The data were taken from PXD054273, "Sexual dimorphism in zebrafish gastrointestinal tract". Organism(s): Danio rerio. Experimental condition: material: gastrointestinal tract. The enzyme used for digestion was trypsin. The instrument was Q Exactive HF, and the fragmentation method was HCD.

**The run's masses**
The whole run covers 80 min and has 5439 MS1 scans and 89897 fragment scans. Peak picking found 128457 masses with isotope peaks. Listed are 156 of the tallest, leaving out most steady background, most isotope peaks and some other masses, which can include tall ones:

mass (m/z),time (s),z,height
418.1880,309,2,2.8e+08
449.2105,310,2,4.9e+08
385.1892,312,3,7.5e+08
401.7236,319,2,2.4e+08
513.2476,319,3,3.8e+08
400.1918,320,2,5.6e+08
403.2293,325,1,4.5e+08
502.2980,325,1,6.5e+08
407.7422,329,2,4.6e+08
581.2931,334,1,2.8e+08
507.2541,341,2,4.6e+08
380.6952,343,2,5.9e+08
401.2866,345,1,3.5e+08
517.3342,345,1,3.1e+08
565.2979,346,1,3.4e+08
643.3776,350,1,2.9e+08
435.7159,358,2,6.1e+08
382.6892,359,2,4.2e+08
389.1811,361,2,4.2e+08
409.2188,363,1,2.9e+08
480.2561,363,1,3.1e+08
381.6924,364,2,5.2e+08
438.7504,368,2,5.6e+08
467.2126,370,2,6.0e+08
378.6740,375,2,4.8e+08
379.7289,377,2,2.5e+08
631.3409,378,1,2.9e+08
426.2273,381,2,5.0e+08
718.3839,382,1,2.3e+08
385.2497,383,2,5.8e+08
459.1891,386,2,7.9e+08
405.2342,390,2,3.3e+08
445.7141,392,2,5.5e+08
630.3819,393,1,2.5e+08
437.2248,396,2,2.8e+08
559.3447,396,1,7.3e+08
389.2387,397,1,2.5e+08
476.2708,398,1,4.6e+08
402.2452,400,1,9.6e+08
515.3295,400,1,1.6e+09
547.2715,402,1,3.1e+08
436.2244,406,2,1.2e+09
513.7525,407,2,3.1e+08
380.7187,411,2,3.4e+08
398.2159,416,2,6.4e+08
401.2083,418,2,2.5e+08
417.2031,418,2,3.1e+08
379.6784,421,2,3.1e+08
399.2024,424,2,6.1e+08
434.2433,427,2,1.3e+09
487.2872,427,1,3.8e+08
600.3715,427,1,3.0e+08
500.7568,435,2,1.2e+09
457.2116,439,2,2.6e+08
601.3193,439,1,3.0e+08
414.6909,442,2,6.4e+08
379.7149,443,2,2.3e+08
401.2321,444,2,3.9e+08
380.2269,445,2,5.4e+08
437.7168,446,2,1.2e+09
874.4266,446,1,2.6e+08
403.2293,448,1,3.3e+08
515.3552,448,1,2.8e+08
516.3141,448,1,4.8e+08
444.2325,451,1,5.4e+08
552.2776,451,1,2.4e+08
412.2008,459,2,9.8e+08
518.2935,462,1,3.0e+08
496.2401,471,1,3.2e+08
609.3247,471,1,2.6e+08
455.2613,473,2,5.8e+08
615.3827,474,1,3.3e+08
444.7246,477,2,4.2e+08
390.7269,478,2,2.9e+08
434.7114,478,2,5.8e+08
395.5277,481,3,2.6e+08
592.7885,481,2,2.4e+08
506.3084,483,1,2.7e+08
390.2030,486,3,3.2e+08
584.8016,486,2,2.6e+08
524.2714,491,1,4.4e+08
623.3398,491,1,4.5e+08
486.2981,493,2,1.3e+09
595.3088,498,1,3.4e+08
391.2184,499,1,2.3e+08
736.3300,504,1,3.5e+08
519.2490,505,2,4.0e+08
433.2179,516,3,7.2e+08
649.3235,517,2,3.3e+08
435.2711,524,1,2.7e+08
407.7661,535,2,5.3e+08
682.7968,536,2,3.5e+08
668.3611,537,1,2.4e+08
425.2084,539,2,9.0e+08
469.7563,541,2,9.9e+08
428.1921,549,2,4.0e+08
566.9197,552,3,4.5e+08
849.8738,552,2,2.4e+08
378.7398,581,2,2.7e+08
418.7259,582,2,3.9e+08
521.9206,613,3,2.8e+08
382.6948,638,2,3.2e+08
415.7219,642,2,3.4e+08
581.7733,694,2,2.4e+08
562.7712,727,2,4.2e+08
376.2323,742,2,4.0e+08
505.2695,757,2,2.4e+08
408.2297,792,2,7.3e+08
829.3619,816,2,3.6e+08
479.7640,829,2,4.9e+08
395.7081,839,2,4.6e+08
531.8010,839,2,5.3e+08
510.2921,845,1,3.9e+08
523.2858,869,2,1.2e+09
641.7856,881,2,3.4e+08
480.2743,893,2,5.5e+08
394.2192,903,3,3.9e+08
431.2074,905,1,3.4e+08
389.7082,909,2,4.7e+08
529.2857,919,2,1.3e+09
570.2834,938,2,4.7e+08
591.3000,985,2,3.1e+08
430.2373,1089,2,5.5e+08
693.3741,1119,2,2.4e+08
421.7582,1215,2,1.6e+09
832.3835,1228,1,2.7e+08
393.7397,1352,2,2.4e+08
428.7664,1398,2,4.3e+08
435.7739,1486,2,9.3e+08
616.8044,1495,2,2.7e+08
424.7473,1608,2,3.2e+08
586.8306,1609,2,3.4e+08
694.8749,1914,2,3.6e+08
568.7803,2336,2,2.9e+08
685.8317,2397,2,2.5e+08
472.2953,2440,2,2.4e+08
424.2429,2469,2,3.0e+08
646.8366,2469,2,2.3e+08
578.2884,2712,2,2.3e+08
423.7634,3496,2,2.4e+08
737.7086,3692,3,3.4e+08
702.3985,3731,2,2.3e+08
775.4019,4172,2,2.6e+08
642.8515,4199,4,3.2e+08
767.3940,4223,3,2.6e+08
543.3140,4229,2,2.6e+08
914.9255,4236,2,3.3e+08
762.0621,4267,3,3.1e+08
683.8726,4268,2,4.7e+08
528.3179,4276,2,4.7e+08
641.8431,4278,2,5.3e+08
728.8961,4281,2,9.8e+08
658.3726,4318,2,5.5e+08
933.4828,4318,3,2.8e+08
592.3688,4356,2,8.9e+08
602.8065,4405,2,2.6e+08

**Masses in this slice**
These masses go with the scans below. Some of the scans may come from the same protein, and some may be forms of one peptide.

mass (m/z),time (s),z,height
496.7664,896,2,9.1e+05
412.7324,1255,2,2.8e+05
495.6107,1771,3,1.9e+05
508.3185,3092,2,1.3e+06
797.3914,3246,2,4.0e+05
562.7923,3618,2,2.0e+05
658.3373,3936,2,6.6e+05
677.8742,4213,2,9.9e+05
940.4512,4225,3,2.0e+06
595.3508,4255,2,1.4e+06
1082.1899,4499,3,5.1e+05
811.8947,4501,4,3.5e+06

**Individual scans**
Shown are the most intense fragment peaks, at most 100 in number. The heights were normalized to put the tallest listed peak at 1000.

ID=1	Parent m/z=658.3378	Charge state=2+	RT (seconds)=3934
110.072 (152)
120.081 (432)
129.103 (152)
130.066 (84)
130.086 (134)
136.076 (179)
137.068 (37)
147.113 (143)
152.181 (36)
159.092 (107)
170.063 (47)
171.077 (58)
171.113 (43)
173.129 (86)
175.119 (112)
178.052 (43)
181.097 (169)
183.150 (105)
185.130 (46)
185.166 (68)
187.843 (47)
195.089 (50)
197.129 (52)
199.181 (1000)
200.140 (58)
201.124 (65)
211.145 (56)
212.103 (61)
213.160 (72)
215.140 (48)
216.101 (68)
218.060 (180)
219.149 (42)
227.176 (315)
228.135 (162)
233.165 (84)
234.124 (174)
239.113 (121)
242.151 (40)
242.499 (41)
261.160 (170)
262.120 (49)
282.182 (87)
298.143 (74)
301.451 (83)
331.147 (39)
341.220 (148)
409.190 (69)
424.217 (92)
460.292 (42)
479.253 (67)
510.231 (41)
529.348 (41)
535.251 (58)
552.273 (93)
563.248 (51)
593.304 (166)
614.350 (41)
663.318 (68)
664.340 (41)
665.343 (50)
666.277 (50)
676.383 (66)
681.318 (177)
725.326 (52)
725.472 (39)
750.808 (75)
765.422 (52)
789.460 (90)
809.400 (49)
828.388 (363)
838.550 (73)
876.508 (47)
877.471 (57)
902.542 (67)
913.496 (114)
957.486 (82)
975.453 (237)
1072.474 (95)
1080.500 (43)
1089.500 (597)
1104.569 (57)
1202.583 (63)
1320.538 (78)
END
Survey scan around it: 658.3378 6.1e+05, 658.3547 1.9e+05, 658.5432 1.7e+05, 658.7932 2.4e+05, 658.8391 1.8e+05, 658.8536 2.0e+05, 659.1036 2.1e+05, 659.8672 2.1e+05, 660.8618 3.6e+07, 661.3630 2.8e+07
Proposed peptide: IINFFEQNYK
Confidence: confident, 99%
From: Uncharacterized protein (LOC110437941, A0A8M9NYX3)
Annotated peaks: 120.081 (immonium F); 129.103 (y1-H2O); 130.086 (y1-NH3); 136.076 (immonium Y); 147.113 (y1); 199.181 (a2); 200.140 (internal-IN-CO); 227.176 (b2); 228.135 (internal-IN); 234.124 (internal-NF-CO); 262.120 (internal-NF); 341.220 (b3); 409.190 (internal-NFF); 424.217 (y3); 535.251 (y4-NH3); 552.273 (y4); 663.318 (y5-H2O); 681.318 (y5); 828.388 (y6); 975.453 (y7); 1072.474 (y8-NH3); 1089.500 (y8); 1202.583 (y9)

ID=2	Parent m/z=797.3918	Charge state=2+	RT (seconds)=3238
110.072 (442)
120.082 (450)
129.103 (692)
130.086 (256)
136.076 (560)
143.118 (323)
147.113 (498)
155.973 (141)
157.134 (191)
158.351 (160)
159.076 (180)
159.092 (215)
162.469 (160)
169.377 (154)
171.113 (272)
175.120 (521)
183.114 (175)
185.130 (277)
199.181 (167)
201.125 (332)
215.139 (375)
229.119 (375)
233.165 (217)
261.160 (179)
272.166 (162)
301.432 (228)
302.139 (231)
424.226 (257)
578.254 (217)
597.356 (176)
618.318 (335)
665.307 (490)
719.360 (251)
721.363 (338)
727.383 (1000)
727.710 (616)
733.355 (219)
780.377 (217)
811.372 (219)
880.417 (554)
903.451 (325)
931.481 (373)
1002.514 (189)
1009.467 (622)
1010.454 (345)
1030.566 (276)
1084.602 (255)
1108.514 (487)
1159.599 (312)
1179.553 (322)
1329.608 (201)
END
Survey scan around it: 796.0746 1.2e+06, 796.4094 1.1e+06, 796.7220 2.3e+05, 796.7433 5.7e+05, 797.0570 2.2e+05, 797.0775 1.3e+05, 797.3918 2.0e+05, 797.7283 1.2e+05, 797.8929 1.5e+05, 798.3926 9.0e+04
Proposed peptide: ALTEAVEFDNSIER
Confidence: confident, 99%
From: alkaline phosphatase (alpi.2, Q4QRJ9)
Annotated peaks: 120.082 (immonium F); 157.134 (a2); 175.120 (y1); 185.130 (b2); 618.318 (y5); 733.355 (y6); 880.417 (y7); 1009.467 (y8); 1108.514 (y9); 1179.553 (y10)

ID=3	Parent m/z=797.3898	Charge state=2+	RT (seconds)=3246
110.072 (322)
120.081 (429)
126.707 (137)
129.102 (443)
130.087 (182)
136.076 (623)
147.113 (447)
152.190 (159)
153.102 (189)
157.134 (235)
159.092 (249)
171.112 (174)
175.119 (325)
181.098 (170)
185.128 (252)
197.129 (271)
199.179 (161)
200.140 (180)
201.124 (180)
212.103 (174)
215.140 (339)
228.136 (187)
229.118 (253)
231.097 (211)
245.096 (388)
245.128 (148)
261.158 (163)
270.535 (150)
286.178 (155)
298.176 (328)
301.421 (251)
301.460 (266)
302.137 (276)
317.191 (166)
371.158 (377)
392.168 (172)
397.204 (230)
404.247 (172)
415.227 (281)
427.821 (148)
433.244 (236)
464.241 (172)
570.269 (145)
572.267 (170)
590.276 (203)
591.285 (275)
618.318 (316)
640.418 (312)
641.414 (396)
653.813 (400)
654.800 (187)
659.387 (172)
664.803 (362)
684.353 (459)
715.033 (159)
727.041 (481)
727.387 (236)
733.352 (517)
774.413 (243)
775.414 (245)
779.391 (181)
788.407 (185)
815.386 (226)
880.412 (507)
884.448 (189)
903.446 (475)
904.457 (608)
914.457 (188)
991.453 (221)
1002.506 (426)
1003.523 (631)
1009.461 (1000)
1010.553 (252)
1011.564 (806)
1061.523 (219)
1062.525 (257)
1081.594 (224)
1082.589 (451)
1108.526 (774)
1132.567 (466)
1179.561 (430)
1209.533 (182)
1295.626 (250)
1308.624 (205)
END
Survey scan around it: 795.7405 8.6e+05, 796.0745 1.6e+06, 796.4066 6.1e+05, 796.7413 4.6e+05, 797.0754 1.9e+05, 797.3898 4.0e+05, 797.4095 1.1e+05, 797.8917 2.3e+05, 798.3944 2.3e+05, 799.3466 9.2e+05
The same precursor as scan 2 and at about the same time. The peaks in common include scan 2's b2, y1, y5, y6, y7, y8, y9 and y10.
Proposed peptide: ALTEAVEFDNSIER
Confidence: confident, 99%
From: alkaline phosphatase (alpi.2, Q4QRJ9)
Annotated peaks: 120.081 (immonium F); 157.134 (a2); 175.119 (y1); 185.128 (b2); 286.178 (b3); 302.137 (internal-TEA); 397.204 (b4-H2O); 415.227 (b4); 590.276 (y10(2+)); 618.318 (y5); 654.800 (y11(2+)); 733.352 (y6); 880.412 (y7); 991.453 (y8-H2O); 1009.461 (y8); 1108.526 (y9); 1179.561 (y10); 1308.624 (y11)

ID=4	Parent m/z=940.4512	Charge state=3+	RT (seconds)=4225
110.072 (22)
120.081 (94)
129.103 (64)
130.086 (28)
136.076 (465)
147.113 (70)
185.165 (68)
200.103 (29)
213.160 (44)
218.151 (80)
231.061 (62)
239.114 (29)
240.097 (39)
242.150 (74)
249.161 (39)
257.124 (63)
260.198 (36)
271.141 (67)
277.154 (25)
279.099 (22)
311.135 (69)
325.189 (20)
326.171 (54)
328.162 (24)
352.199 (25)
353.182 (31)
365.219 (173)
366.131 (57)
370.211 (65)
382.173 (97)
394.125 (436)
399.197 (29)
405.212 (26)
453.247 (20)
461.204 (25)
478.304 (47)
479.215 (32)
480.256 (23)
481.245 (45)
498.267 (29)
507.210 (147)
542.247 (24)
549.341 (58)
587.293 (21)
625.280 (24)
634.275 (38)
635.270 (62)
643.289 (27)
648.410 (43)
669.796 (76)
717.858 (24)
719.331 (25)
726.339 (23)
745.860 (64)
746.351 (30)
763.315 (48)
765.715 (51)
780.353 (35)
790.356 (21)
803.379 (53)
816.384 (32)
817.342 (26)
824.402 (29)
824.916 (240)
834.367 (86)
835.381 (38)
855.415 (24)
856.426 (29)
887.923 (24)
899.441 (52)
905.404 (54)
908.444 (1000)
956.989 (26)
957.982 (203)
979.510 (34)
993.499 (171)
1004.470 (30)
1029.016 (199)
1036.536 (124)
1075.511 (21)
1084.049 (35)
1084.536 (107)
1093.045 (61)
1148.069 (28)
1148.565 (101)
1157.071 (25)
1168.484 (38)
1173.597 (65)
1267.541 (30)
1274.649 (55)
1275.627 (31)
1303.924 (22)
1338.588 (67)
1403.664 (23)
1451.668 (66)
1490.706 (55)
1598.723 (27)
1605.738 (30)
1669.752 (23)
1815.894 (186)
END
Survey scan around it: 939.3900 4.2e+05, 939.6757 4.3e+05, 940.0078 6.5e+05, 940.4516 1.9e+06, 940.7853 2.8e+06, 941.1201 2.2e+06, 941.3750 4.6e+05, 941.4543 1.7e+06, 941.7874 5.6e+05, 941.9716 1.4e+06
Proposed peptide: DDYLQQAAVPLDSETHGSEDVAIFAK
Confidence: confident, 99%
From: alkaline phosphatase (alpi.2, Q4QRJ9)
Annotated peaks: 110.072 (immonium H); 120.081 (immonium F); 129.103 (y1-H2O); 130.086 (y1-NH3); 136.076 (immonium Y); 147.113 (y1); 200.103 (internal-QA); 218.151 (y2); 231.061 (b2); 239.114 (internal-TH); 242.150 (internal-LQ); 249.161 (internal-YL-CO); 257.124 (internal-QQ); 271.141 (internal-QAA); 277.154 (internal-YL); 279.099 (internal-DY); 326.171 (internal-PLD); 328.162 (internal-QQA); 365.219 (y3); 366.131 (a3); 370.211 (internal-LQQ); 394.125 (b3); 399.197 (internal-QQAA); 405.212 (internal-YLQ); 478.304 (y4); 479.215 (a4); 507.210 (b4); 542.247 (internal-PLDSE); 549.341 (y5); 587.293 (y11(2+)); 635.270 (b5); 648.410 (y6); 745.860 (y14(2+)); 803.379 (y15(2+)); 817.342 (b7-NH3); 834.367 (b7); 899.441 (y17-H2O(2+)); 905.404 (b8); 908.444 (y17(2+)); 957.982 (y18(2+)); 979.510 (y9); 993.499 (y19(2+)); 1004.470 (b9); 1029.016 (y20(2+)); 1036.536 (y10); 1084.049 (y21-H2O(2+)); 1084.536 (y21-NH3(2+)); 1093.045 (y21(2+)); 1148.069 (y22-H2O(2+)); 1148.565 (y22-NH3(2+)); 1157.071 (y22(2+)); 1173.597 (y11); 1274.649 (y12); 1490.706 (y14); 1605.738 (y15); 1815.894 (y17)

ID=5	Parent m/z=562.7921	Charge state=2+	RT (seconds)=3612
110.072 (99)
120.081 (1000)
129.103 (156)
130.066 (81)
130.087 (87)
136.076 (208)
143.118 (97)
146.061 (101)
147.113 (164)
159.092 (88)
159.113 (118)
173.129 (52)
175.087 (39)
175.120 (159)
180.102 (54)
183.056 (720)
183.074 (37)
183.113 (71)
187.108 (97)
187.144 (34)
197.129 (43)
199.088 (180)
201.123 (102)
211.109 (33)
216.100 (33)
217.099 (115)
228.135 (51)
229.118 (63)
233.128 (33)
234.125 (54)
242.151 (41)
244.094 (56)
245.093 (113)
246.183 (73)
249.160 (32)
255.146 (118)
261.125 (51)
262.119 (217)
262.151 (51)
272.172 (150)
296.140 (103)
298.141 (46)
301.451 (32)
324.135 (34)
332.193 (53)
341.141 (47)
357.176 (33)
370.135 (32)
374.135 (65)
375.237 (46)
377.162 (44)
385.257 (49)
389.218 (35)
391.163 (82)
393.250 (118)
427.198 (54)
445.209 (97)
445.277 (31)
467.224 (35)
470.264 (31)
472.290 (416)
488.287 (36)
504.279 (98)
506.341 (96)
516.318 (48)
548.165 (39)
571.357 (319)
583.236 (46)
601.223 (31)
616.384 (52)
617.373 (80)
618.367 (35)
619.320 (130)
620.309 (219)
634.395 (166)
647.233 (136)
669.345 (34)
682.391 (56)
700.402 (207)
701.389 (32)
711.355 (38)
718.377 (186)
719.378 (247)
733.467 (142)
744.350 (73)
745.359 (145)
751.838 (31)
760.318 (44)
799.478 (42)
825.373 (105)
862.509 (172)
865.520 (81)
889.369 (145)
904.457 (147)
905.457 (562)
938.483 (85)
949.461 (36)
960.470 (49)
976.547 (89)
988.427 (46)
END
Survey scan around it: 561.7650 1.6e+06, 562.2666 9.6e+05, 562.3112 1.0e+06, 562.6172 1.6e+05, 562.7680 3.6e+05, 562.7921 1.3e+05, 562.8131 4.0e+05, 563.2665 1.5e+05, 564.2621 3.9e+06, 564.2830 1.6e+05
Proposed peptide: SVLNMIYER
Confidence: fairly confident, 85%
Close rivals: anything else (doubtful, 15%)
From: Pre-mRNA-splicing factor SYF1 (xab2, Q1LY92)
Annotated peaks: 136.076 (immonium Y); 159.113 (a2); 175.120 (y1); 187.108 (b2); 467.224 (y3); 711.355 (y5); 938.483 (y7)
Apparently also in the isolation window: FNEVQLFVK, 2+, precursor 562.31. Ions: 147.113 (y1); 246.183 (y2); 262.119 (b2); 391.163 (b3); 393.250 (y3); 634.395 (y5); 733.467 (y6); 862.509 (y7); 976.547 (y8)

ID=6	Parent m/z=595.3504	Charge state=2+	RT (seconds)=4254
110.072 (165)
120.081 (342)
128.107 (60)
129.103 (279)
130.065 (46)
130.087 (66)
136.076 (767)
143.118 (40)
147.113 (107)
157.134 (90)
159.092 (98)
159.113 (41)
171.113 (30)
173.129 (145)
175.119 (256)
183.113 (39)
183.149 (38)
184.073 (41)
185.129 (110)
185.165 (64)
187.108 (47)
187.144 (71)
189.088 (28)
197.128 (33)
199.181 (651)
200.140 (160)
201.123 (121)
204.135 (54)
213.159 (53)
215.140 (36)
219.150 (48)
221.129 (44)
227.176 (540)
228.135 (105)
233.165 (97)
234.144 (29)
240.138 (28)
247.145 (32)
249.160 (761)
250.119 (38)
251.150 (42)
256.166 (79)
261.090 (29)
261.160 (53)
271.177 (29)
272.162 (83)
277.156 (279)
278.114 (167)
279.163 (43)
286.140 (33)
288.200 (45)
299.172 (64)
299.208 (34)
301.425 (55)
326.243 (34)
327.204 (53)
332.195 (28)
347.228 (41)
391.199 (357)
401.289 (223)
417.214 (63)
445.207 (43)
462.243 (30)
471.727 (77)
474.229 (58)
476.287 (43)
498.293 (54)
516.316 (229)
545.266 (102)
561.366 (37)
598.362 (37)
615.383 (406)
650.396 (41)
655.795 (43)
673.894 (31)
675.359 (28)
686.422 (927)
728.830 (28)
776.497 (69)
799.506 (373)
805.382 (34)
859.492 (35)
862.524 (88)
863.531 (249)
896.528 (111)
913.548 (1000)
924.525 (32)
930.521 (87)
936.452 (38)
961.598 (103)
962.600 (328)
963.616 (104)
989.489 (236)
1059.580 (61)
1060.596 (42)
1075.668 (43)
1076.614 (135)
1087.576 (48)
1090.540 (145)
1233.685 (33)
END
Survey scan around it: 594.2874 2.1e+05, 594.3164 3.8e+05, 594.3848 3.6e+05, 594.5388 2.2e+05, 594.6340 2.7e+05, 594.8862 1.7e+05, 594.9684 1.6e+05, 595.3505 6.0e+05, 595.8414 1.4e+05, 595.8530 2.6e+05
Proposed peptide: LYNLAVDLIR
Confidence: confident, 99%
From: Glutamine--tRNA ligase (qars1, A0AB13AB14)
Annotated peaks: 136.076 (immonium Y); 143.118 (internal-AV-CO); 157.134 (internal-LA-CO); 171.113 (internal-AV); 175.119 (y1); 185.129 (internal-LA); 200.140 (internal-NL-CO); 228.135 (internal-NL); 249.160 (a2); 250.119 (internal-YN-CO); 271.177 (y2-NH3); 277.156 (b2); 278.114 (internal-YN); 286.140 (internal-AVD); 288.200 (y2); 299.172 (internal-NLA); 391.199 (b3); 401.289 (y3); 516.316 (y4); 598.362 (y5-NH3); 615.383 (y5); 686.422 (y6); 799.506 (y7); 896.528 (y8-NH3); 913.548 (y8); 1059.580 (y9-NH3); 1076.614 (y9)
Apparently also in the isolation window: LLVSTLTLLSK, 2+, precursor 594.38. Ions: 147.113 (y1); 227.176 (b2); 234.144 (y2); 326.243 (b3); 347.228 (y3); 561.366 (y5); 862.524 (y8); 961.598 (y9)

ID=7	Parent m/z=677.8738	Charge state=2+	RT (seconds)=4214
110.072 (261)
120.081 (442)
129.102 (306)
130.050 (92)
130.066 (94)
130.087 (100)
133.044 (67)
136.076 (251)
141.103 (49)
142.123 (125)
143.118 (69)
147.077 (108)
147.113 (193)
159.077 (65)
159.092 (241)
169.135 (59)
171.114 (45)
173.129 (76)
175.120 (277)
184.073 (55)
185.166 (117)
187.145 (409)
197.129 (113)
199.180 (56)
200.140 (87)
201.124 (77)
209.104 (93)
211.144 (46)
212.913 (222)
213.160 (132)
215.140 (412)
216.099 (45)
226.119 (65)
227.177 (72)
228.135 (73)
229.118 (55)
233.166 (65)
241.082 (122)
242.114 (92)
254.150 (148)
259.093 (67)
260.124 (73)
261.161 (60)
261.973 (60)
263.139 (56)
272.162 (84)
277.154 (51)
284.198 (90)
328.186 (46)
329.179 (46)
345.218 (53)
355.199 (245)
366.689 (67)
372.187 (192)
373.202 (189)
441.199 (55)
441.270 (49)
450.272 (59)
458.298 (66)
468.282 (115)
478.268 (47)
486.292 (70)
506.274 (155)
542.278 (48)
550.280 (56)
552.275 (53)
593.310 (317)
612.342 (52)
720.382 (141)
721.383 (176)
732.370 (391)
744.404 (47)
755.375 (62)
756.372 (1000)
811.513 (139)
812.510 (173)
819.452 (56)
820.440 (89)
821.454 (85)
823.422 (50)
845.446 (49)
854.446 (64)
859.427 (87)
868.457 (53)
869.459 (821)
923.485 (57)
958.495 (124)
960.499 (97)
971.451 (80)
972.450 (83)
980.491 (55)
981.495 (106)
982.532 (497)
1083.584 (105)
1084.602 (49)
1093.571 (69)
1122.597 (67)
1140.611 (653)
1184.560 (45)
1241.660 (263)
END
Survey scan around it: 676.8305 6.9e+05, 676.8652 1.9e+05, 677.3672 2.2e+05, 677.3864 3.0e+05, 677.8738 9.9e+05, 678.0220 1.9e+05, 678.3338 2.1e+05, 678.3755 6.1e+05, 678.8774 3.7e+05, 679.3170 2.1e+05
Proposed peptide: ITGTLLYSMVTR
Confidence: confident, 99%
From: Glutamine--tRNA ligase (qars1, A0AB13AB14)
Annotated peaks: 136.076 (immonium Y); 159.077 (internal-TG); 173.129 (internal-VT-CO); 175.120 (y1); 187.145 (a2); 197.129 (b2-H2O); 199.180 (internal-LL-CO); 201.124 (internal-VT); 215.140 (b2); 227.177 (internal-LL); 242.114 (internal-TGT-H2O); 254.150 (b3-H2O); 260.124 (internal-TGT); 272.162 (b3); 277.154 (internal-LY); 355.199 (b4-H2O); 458.298 (a5); 468.282 (b5-H2O); 486.292 (b5); 506.274 (y4); 593.310 (y5); 756.372 (y6); 869.459 (y7); 982.532 (y8); 1083.584 (y9); 1122.597 (y10-H2O); 1140.611 (y10); 1241.660 (y11)

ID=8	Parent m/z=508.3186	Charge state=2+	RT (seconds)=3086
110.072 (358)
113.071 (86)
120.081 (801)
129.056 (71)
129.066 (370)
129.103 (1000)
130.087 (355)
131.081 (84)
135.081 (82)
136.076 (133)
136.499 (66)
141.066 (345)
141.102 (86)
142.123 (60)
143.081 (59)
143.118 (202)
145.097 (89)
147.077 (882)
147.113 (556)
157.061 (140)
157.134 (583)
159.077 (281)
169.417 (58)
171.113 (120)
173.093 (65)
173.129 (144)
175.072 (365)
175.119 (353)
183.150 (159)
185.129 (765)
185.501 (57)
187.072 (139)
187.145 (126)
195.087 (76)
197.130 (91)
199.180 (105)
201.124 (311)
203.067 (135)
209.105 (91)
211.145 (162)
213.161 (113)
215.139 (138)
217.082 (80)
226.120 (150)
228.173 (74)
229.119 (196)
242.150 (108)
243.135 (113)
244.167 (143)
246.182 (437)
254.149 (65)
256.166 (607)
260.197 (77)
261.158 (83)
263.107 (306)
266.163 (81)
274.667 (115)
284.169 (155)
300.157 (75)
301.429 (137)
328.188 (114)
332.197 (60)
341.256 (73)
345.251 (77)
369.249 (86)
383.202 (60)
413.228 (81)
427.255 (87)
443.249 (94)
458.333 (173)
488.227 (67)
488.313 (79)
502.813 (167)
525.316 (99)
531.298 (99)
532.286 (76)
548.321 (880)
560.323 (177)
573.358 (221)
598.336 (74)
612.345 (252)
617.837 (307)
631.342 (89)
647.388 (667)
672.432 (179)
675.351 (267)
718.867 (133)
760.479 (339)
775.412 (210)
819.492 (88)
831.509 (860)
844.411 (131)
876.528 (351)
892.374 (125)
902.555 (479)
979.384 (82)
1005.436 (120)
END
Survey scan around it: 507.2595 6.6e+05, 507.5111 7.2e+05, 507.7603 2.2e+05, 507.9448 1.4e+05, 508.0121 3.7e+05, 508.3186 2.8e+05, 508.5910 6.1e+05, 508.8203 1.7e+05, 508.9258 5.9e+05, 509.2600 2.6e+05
Proposed peptide: IAAIVPLYR
Confidence: fairly confident, 90%
From: Uncharacterized protein (LOC110437941, A0A8M9NYX3)
Annotated peaks: 136.076 (immonium Y); 157.134 (a2); 175.119 (y1); 185.129 (b2); 228.173 (a3); 256.166 (b3); 274.667 (y4(2+)); 341.256 (a4); 369.249 (b4); 531.298 (y4-NH3); 548.321 (y4); 647.388 (y5); 760.479 (y6); 831.509 (y7); 902.555 (y8)

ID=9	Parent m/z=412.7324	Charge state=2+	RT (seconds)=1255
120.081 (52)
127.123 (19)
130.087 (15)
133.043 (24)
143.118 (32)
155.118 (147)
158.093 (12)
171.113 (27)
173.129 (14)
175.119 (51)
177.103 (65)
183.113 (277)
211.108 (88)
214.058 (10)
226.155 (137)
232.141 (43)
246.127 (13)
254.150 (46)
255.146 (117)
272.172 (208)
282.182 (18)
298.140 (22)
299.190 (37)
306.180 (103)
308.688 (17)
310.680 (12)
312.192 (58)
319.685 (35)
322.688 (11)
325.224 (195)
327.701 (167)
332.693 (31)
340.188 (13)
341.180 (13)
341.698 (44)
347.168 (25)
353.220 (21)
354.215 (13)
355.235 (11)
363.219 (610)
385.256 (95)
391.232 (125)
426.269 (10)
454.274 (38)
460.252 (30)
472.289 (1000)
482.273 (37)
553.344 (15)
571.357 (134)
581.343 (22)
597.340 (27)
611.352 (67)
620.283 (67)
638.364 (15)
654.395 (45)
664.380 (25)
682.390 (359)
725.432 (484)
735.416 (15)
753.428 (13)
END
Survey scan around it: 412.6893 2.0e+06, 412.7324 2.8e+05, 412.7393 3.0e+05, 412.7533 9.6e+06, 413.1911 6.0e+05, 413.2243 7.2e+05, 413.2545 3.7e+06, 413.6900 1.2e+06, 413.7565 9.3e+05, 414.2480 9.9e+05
Proposed peptide: not identified

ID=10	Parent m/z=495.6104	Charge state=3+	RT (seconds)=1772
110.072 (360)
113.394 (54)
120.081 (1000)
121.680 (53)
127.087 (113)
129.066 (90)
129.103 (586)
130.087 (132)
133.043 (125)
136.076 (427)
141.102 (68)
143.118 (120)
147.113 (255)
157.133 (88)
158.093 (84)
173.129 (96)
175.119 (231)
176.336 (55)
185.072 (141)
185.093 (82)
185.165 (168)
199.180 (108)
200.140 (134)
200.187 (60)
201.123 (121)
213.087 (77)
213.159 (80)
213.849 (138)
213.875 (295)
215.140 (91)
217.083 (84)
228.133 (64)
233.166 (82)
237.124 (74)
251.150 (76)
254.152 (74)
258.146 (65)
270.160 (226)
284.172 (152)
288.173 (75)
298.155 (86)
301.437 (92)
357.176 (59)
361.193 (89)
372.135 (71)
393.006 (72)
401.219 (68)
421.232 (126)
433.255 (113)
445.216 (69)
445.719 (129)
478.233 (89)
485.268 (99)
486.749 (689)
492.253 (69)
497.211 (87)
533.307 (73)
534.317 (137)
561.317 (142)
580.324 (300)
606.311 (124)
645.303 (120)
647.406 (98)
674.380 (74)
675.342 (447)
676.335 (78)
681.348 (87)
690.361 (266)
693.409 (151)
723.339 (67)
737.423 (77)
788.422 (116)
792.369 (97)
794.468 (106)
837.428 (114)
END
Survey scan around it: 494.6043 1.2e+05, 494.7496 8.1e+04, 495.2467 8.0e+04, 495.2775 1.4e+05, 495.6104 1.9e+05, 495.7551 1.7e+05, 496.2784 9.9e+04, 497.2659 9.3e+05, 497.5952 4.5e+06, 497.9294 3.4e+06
Proposed peptide: RLYQEFLLHHK isolated at M+1
Confidence: confident, 99%
From: Unconventional myosin-Vb (myo5b, A0A8M9P3E4)
Annotated peaks: 110.072 (immonium H); 120.081 (immonium F); 127.087 (b2-NH3(2+)); 129.103 (y1-H2O); 130.087 (y1-NH3); 136.076 (immonium Y); 147.113 (y1); 284.172 (y2); 421.232 (y3); 433.255 (b3); 534.317 (y4); 561.317 (b4); 647.406 (y5); 690.361 (b5); 794.468 (y6); 837.428 (b6)

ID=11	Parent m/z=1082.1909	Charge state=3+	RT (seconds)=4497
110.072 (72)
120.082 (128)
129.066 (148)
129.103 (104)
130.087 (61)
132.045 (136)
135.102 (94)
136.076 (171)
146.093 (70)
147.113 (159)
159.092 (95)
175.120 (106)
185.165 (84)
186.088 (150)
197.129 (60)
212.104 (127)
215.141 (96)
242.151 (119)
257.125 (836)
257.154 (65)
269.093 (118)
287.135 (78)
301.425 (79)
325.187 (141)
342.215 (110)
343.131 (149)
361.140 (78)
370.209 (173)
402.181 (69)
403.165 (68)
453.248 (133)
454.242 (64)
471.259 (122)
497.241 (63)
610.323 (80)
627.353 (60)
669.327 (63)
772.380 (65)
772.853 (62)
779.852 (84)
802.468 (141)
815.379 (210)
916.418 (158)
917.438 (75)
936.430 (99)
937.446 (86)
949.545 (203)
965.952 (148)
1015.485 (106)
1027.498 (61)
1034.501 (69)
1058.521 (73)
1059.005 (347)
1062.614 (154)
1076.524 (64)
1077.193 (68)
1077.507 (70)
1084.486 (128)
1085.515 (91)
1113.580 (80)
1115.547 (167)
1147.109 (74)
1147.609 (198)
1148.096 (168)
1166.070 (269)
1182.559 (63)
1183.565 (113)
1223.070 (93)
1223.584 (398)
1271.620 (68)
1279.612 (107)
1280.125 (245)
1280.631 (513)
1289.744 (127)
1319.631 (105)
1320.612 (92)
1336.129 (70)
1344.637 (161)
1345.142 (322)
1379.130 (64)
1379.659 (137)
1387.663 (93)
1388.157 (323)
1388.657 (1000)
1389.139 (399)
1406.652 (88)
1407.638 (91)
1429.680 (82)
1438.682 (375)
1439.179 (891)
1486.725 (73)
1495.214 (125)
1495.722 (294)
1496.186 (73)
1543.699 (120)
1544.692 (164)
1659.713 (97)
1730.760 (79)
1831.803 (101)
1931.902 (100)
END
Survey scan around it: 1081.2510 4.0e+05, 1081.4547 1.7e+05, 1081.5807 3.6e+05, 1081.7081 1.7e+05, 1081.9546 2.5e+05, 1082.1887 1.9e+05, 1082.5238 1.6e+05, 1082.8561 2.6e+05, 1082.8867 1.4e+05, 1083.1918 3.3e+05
Proposed peptide: AGQLTSELDTLSVVTADHSHVFSFGGYSYR
Confidence: fairly confident, 90%
From: alkaline phosphatase (alpi.2, Q4QRJ9)
Annotated peaks: 110.072 (immonium H); 120.082 (immonium F); 129.066 (b2); 136.076 (immonium Y); 175.120 (y1); 257.125 (b3); 342.215 (a4); 370.209 (b4); 453.248 (b5-H2O); 471.259 (b5); 669.327 (b7-H2O); 936.430 (y8); 1076.524 (precursor-NH3(3+)); 1182.559 (y10); 1223.070 (y22(2+)); 1279.612 (y23(2+)); 1319.631 (y11); 1320.612 (b26-NH3(2+)); 1379.130 (y25-NH3(2+)); 1387.663 (y25(2+)); 1388.657 (y12-H2O); 1406.652 (y12); 1429.680 (y26-NH3(2+)); 1543.699 (y13); 1544.692 (y13 isotope)

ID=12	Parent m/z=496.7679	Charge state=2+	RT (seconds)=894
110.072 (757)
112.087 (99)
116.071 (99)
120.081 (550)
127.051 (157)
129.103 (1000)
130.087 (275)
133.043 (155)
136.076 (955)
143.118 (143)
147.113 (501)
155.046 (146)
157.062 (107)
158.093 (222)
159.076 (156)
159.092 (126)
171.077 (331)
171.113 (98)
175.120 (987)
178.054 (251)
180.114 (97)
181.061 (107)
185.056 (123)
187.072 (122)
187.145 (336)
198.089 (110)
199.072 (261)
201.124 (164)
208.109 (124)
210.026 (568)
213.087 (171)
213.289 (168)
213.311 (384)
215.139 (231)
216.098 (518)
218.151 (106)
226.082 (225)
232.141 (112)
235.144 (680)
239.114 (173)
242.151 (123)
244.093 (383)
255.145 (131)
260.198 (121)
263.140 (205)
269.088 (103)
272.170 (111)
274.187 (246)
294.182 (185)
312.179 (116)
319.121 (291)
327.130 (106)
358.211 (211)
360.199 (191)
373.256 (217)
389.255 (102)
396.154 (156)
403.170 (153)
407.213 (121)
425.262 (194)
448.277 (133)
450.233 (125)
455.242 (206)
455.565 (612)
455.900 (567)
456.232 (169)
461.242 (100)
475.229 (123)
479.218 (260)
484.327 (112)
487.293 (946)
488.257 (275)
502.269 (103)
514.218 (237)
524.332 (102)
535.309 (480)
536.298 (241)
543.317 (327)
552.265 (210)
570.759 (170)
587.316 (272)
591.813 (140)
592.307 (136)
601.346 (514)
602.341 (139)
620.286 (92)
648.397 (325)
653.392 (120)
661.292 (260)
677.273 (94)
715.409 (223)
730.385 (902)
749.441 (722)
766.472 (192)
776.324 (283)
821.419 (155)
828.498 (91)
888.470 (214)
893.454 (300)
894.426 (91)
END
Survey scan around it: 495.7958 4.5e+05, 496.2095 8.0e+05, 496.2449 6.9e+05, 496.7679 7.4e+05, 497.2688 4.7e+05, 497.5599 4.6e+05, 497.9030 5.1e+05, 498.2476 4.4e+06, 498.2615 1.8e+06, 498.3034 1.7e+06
Proposed peptide: NETLSSTLK
Confidence: confident, 99%
From: Glutamine--tRNA ligase (qars1, A0AB13AB14)
Annotated peaks: 129.103 (y1-H2O); 130.087 (y1-NH3); 147.113 (y1); 216.098 (a2); 226.082 (b2-H2O); 244.093 (b2); 260.198 (y2); 327.130 (b3-H2O); 448.277 (y4); 488.257 (precursor-NH3(2+)); 535.309 (y5); 648.397 (y6); 749.441 (y7)

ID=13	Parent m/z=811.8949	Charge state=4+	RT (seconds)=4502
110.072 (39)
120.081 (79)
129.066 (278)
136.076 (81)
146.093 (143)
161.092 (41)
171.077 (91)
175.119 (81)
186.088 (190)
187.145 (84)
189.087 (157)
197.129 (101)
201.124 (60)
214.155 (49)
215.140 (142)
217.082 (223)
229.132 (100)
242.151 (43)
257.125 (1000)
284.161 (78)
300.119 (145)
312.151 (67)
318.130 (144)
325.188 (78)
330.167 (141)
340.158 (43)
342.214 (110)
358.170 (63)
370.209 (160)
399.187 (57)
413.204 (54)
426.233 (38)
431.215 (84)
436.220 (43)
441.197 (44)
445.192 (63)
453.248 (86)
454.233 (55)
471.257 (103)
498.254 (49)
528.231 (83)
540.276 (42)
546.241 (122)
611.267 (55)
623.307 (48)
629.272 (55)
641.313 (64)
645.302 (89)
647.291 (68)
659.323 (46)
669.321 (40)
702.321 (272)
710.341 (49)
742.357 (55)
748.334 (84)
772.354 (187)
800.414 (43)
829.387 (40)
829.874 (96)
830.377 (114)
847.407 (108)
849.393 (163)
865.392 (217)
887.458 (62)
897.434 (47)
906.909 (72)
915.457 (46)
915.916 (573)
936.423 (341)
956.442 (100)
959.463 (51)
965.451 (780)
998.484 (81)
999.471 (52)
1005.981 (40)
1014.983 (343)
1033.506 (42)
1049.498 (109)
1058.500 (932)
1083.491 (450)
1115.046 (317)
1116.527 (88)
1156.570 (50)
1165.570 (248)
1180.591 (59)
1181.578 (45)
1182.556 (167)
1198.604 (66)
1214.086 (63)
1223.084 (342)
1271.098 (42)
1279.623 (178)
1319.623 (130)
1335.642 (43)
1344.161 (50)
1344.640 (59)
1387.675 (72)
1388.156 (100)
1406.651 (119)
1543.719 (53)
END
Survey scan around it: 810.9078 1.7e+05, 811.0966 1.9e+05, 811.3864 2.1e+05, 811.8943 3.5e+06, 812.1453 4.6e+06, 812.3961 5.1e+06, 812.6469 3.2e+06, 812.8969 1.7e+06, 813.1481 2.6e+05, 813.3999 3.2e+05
Same neutral mass as scan 11, in a different charge state and at about the same time. Shared peaks include scan 11's y8, y10, y11, y12, y13, y22(2+), y23(2+) and y25(2+).
Proposed peptide: AGQLTSELDTLSVVTADHSHVFSFGGYSYR
Confidence: confident, 99%
From: alkaline phosphatase (alpi.2, Q4QRJ9)
Annotated peaks: 110.072 (immonium H); 120.081 (immonium F); 129.066 (b2); 136.076 (immonium Y); 161.092 (internal-TS-CO); 171.077 (internal-TS-H2O); 175.119 (y1); 186.088 (internal-GQ); 187.145 (internal-LT-CO); 189.087 (internal-TS); 197.129 (internal-LT-H2O); 201.124 (internal-LS); 214.155 (internal-QL-CO); 215.140 (internal-LT); 217.082 (internal-SE); 229.132 (a3); 242.151 (internal-QL); 257.125 (b3); 300.119 (internal-TSE-H2O); 318.130 (internal-TSE); 330.167 (internal-SEL); 342.214 (a4); 370.209 (b4); 431.215 (internal-LTSE); 445.192 (internal-SELD); 453.248 (b5-H2O); 454.233 (b5-NH3); 471.257 (b5); 540.276 (b6-H2O); 645.302 (y5); 669.321 (b7-H2O); 702.321 (y6); 772.354 (y13(2+)); 800.414 (b8); 829.874 (y14(2+)); 830.377 (y14(2+) isotope); 849.393 (y7); 865.392 (y15(2+)); 897.434 (b9-H2O); 906.909 (y16-H2O(2+)); 915.916 (y16(2+)); 936.423 (y8); 956.442 (y17-H2O(2+)); 965.451 (y17(2+)); 998.484 (b10-H2O); 999.471 (b10-NH3); 1005.981 (y18-H2O(2+)); 1014.983 (y18(2+)); 1049.498 (y19-H2O(2+)); 1058.500 (y19(2+)); 1083.491 (y9); 1115.046 (y20(2+)); 1156.570 (y21-H2O(2+)); 1165.570 (y21(2+)); 1182.556 (y10); 1198.604 (b23(2+)); 1214.086 (y22-H2O(2+)); 1223.084 (y22(2+)); 1271.098 (y23-NH3(2+)); 1279.623 (y23(2+)); 1319.623 (y11); 1335.642 (y24-NH3(2+)); 1387.675 (y25(2+)); 1406.651 (y12); 1543.719 (y13)

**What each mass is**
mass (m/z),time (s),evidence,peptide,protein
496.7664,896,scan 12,NETLSSTLK,qars1
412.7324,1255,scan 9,not assigned,-
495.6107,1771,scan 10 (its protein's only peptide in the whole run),RLYQEFLLHHK isolated at M+1,myo5b (rests on one peptide)
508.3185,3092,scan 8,IAAIVPLYR,Uncharacterized protein (A0A8M9NYX3)
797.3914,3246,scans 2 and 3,ALTEAVEFDNSIER,alpi.2
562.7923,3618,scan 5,SVLNMIYER,xab2
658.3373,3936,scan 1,IINFFEQNYK,Uncharacterized protein (A0A8M9NYX3)
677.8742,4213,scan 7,ITGTLLYSMVTR,qars1
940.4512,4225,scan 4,DDYLQQAAVPLDSETHGSEDVAIFAK,alpi.2
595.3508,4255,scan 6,LYNLAVDLIR,qars1
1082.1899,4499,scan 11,AGQLTSELDTLSVVTADHSHVFSFGGYSYR,alpi.2
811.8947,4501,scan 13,AGQLTSELDTLSVVTADHSHVFSFGGYSYR,alpi.2

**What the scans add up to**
- Scans 1 and 8: 2 peptides of Uncharacterized protein (LOC110437941, A0A8M9NYX3). These scans cover residues 54-63 and 226-234 of its 266 residues.
- Scans 2, 3, 4, 11 and 13: 3 peptides of alkaline phosphatase (alpi.2, Q4QRJ9). These scans cover residues 346-389 and 436-461 of its 521 residues.
- Scans 6, 7 and 12: 3 peptides of Glutamine--tRNA ligase (qars1, A0AB13AB14). These scans cover residues 24-32, 50-61 and 341-350 of its 774 residues.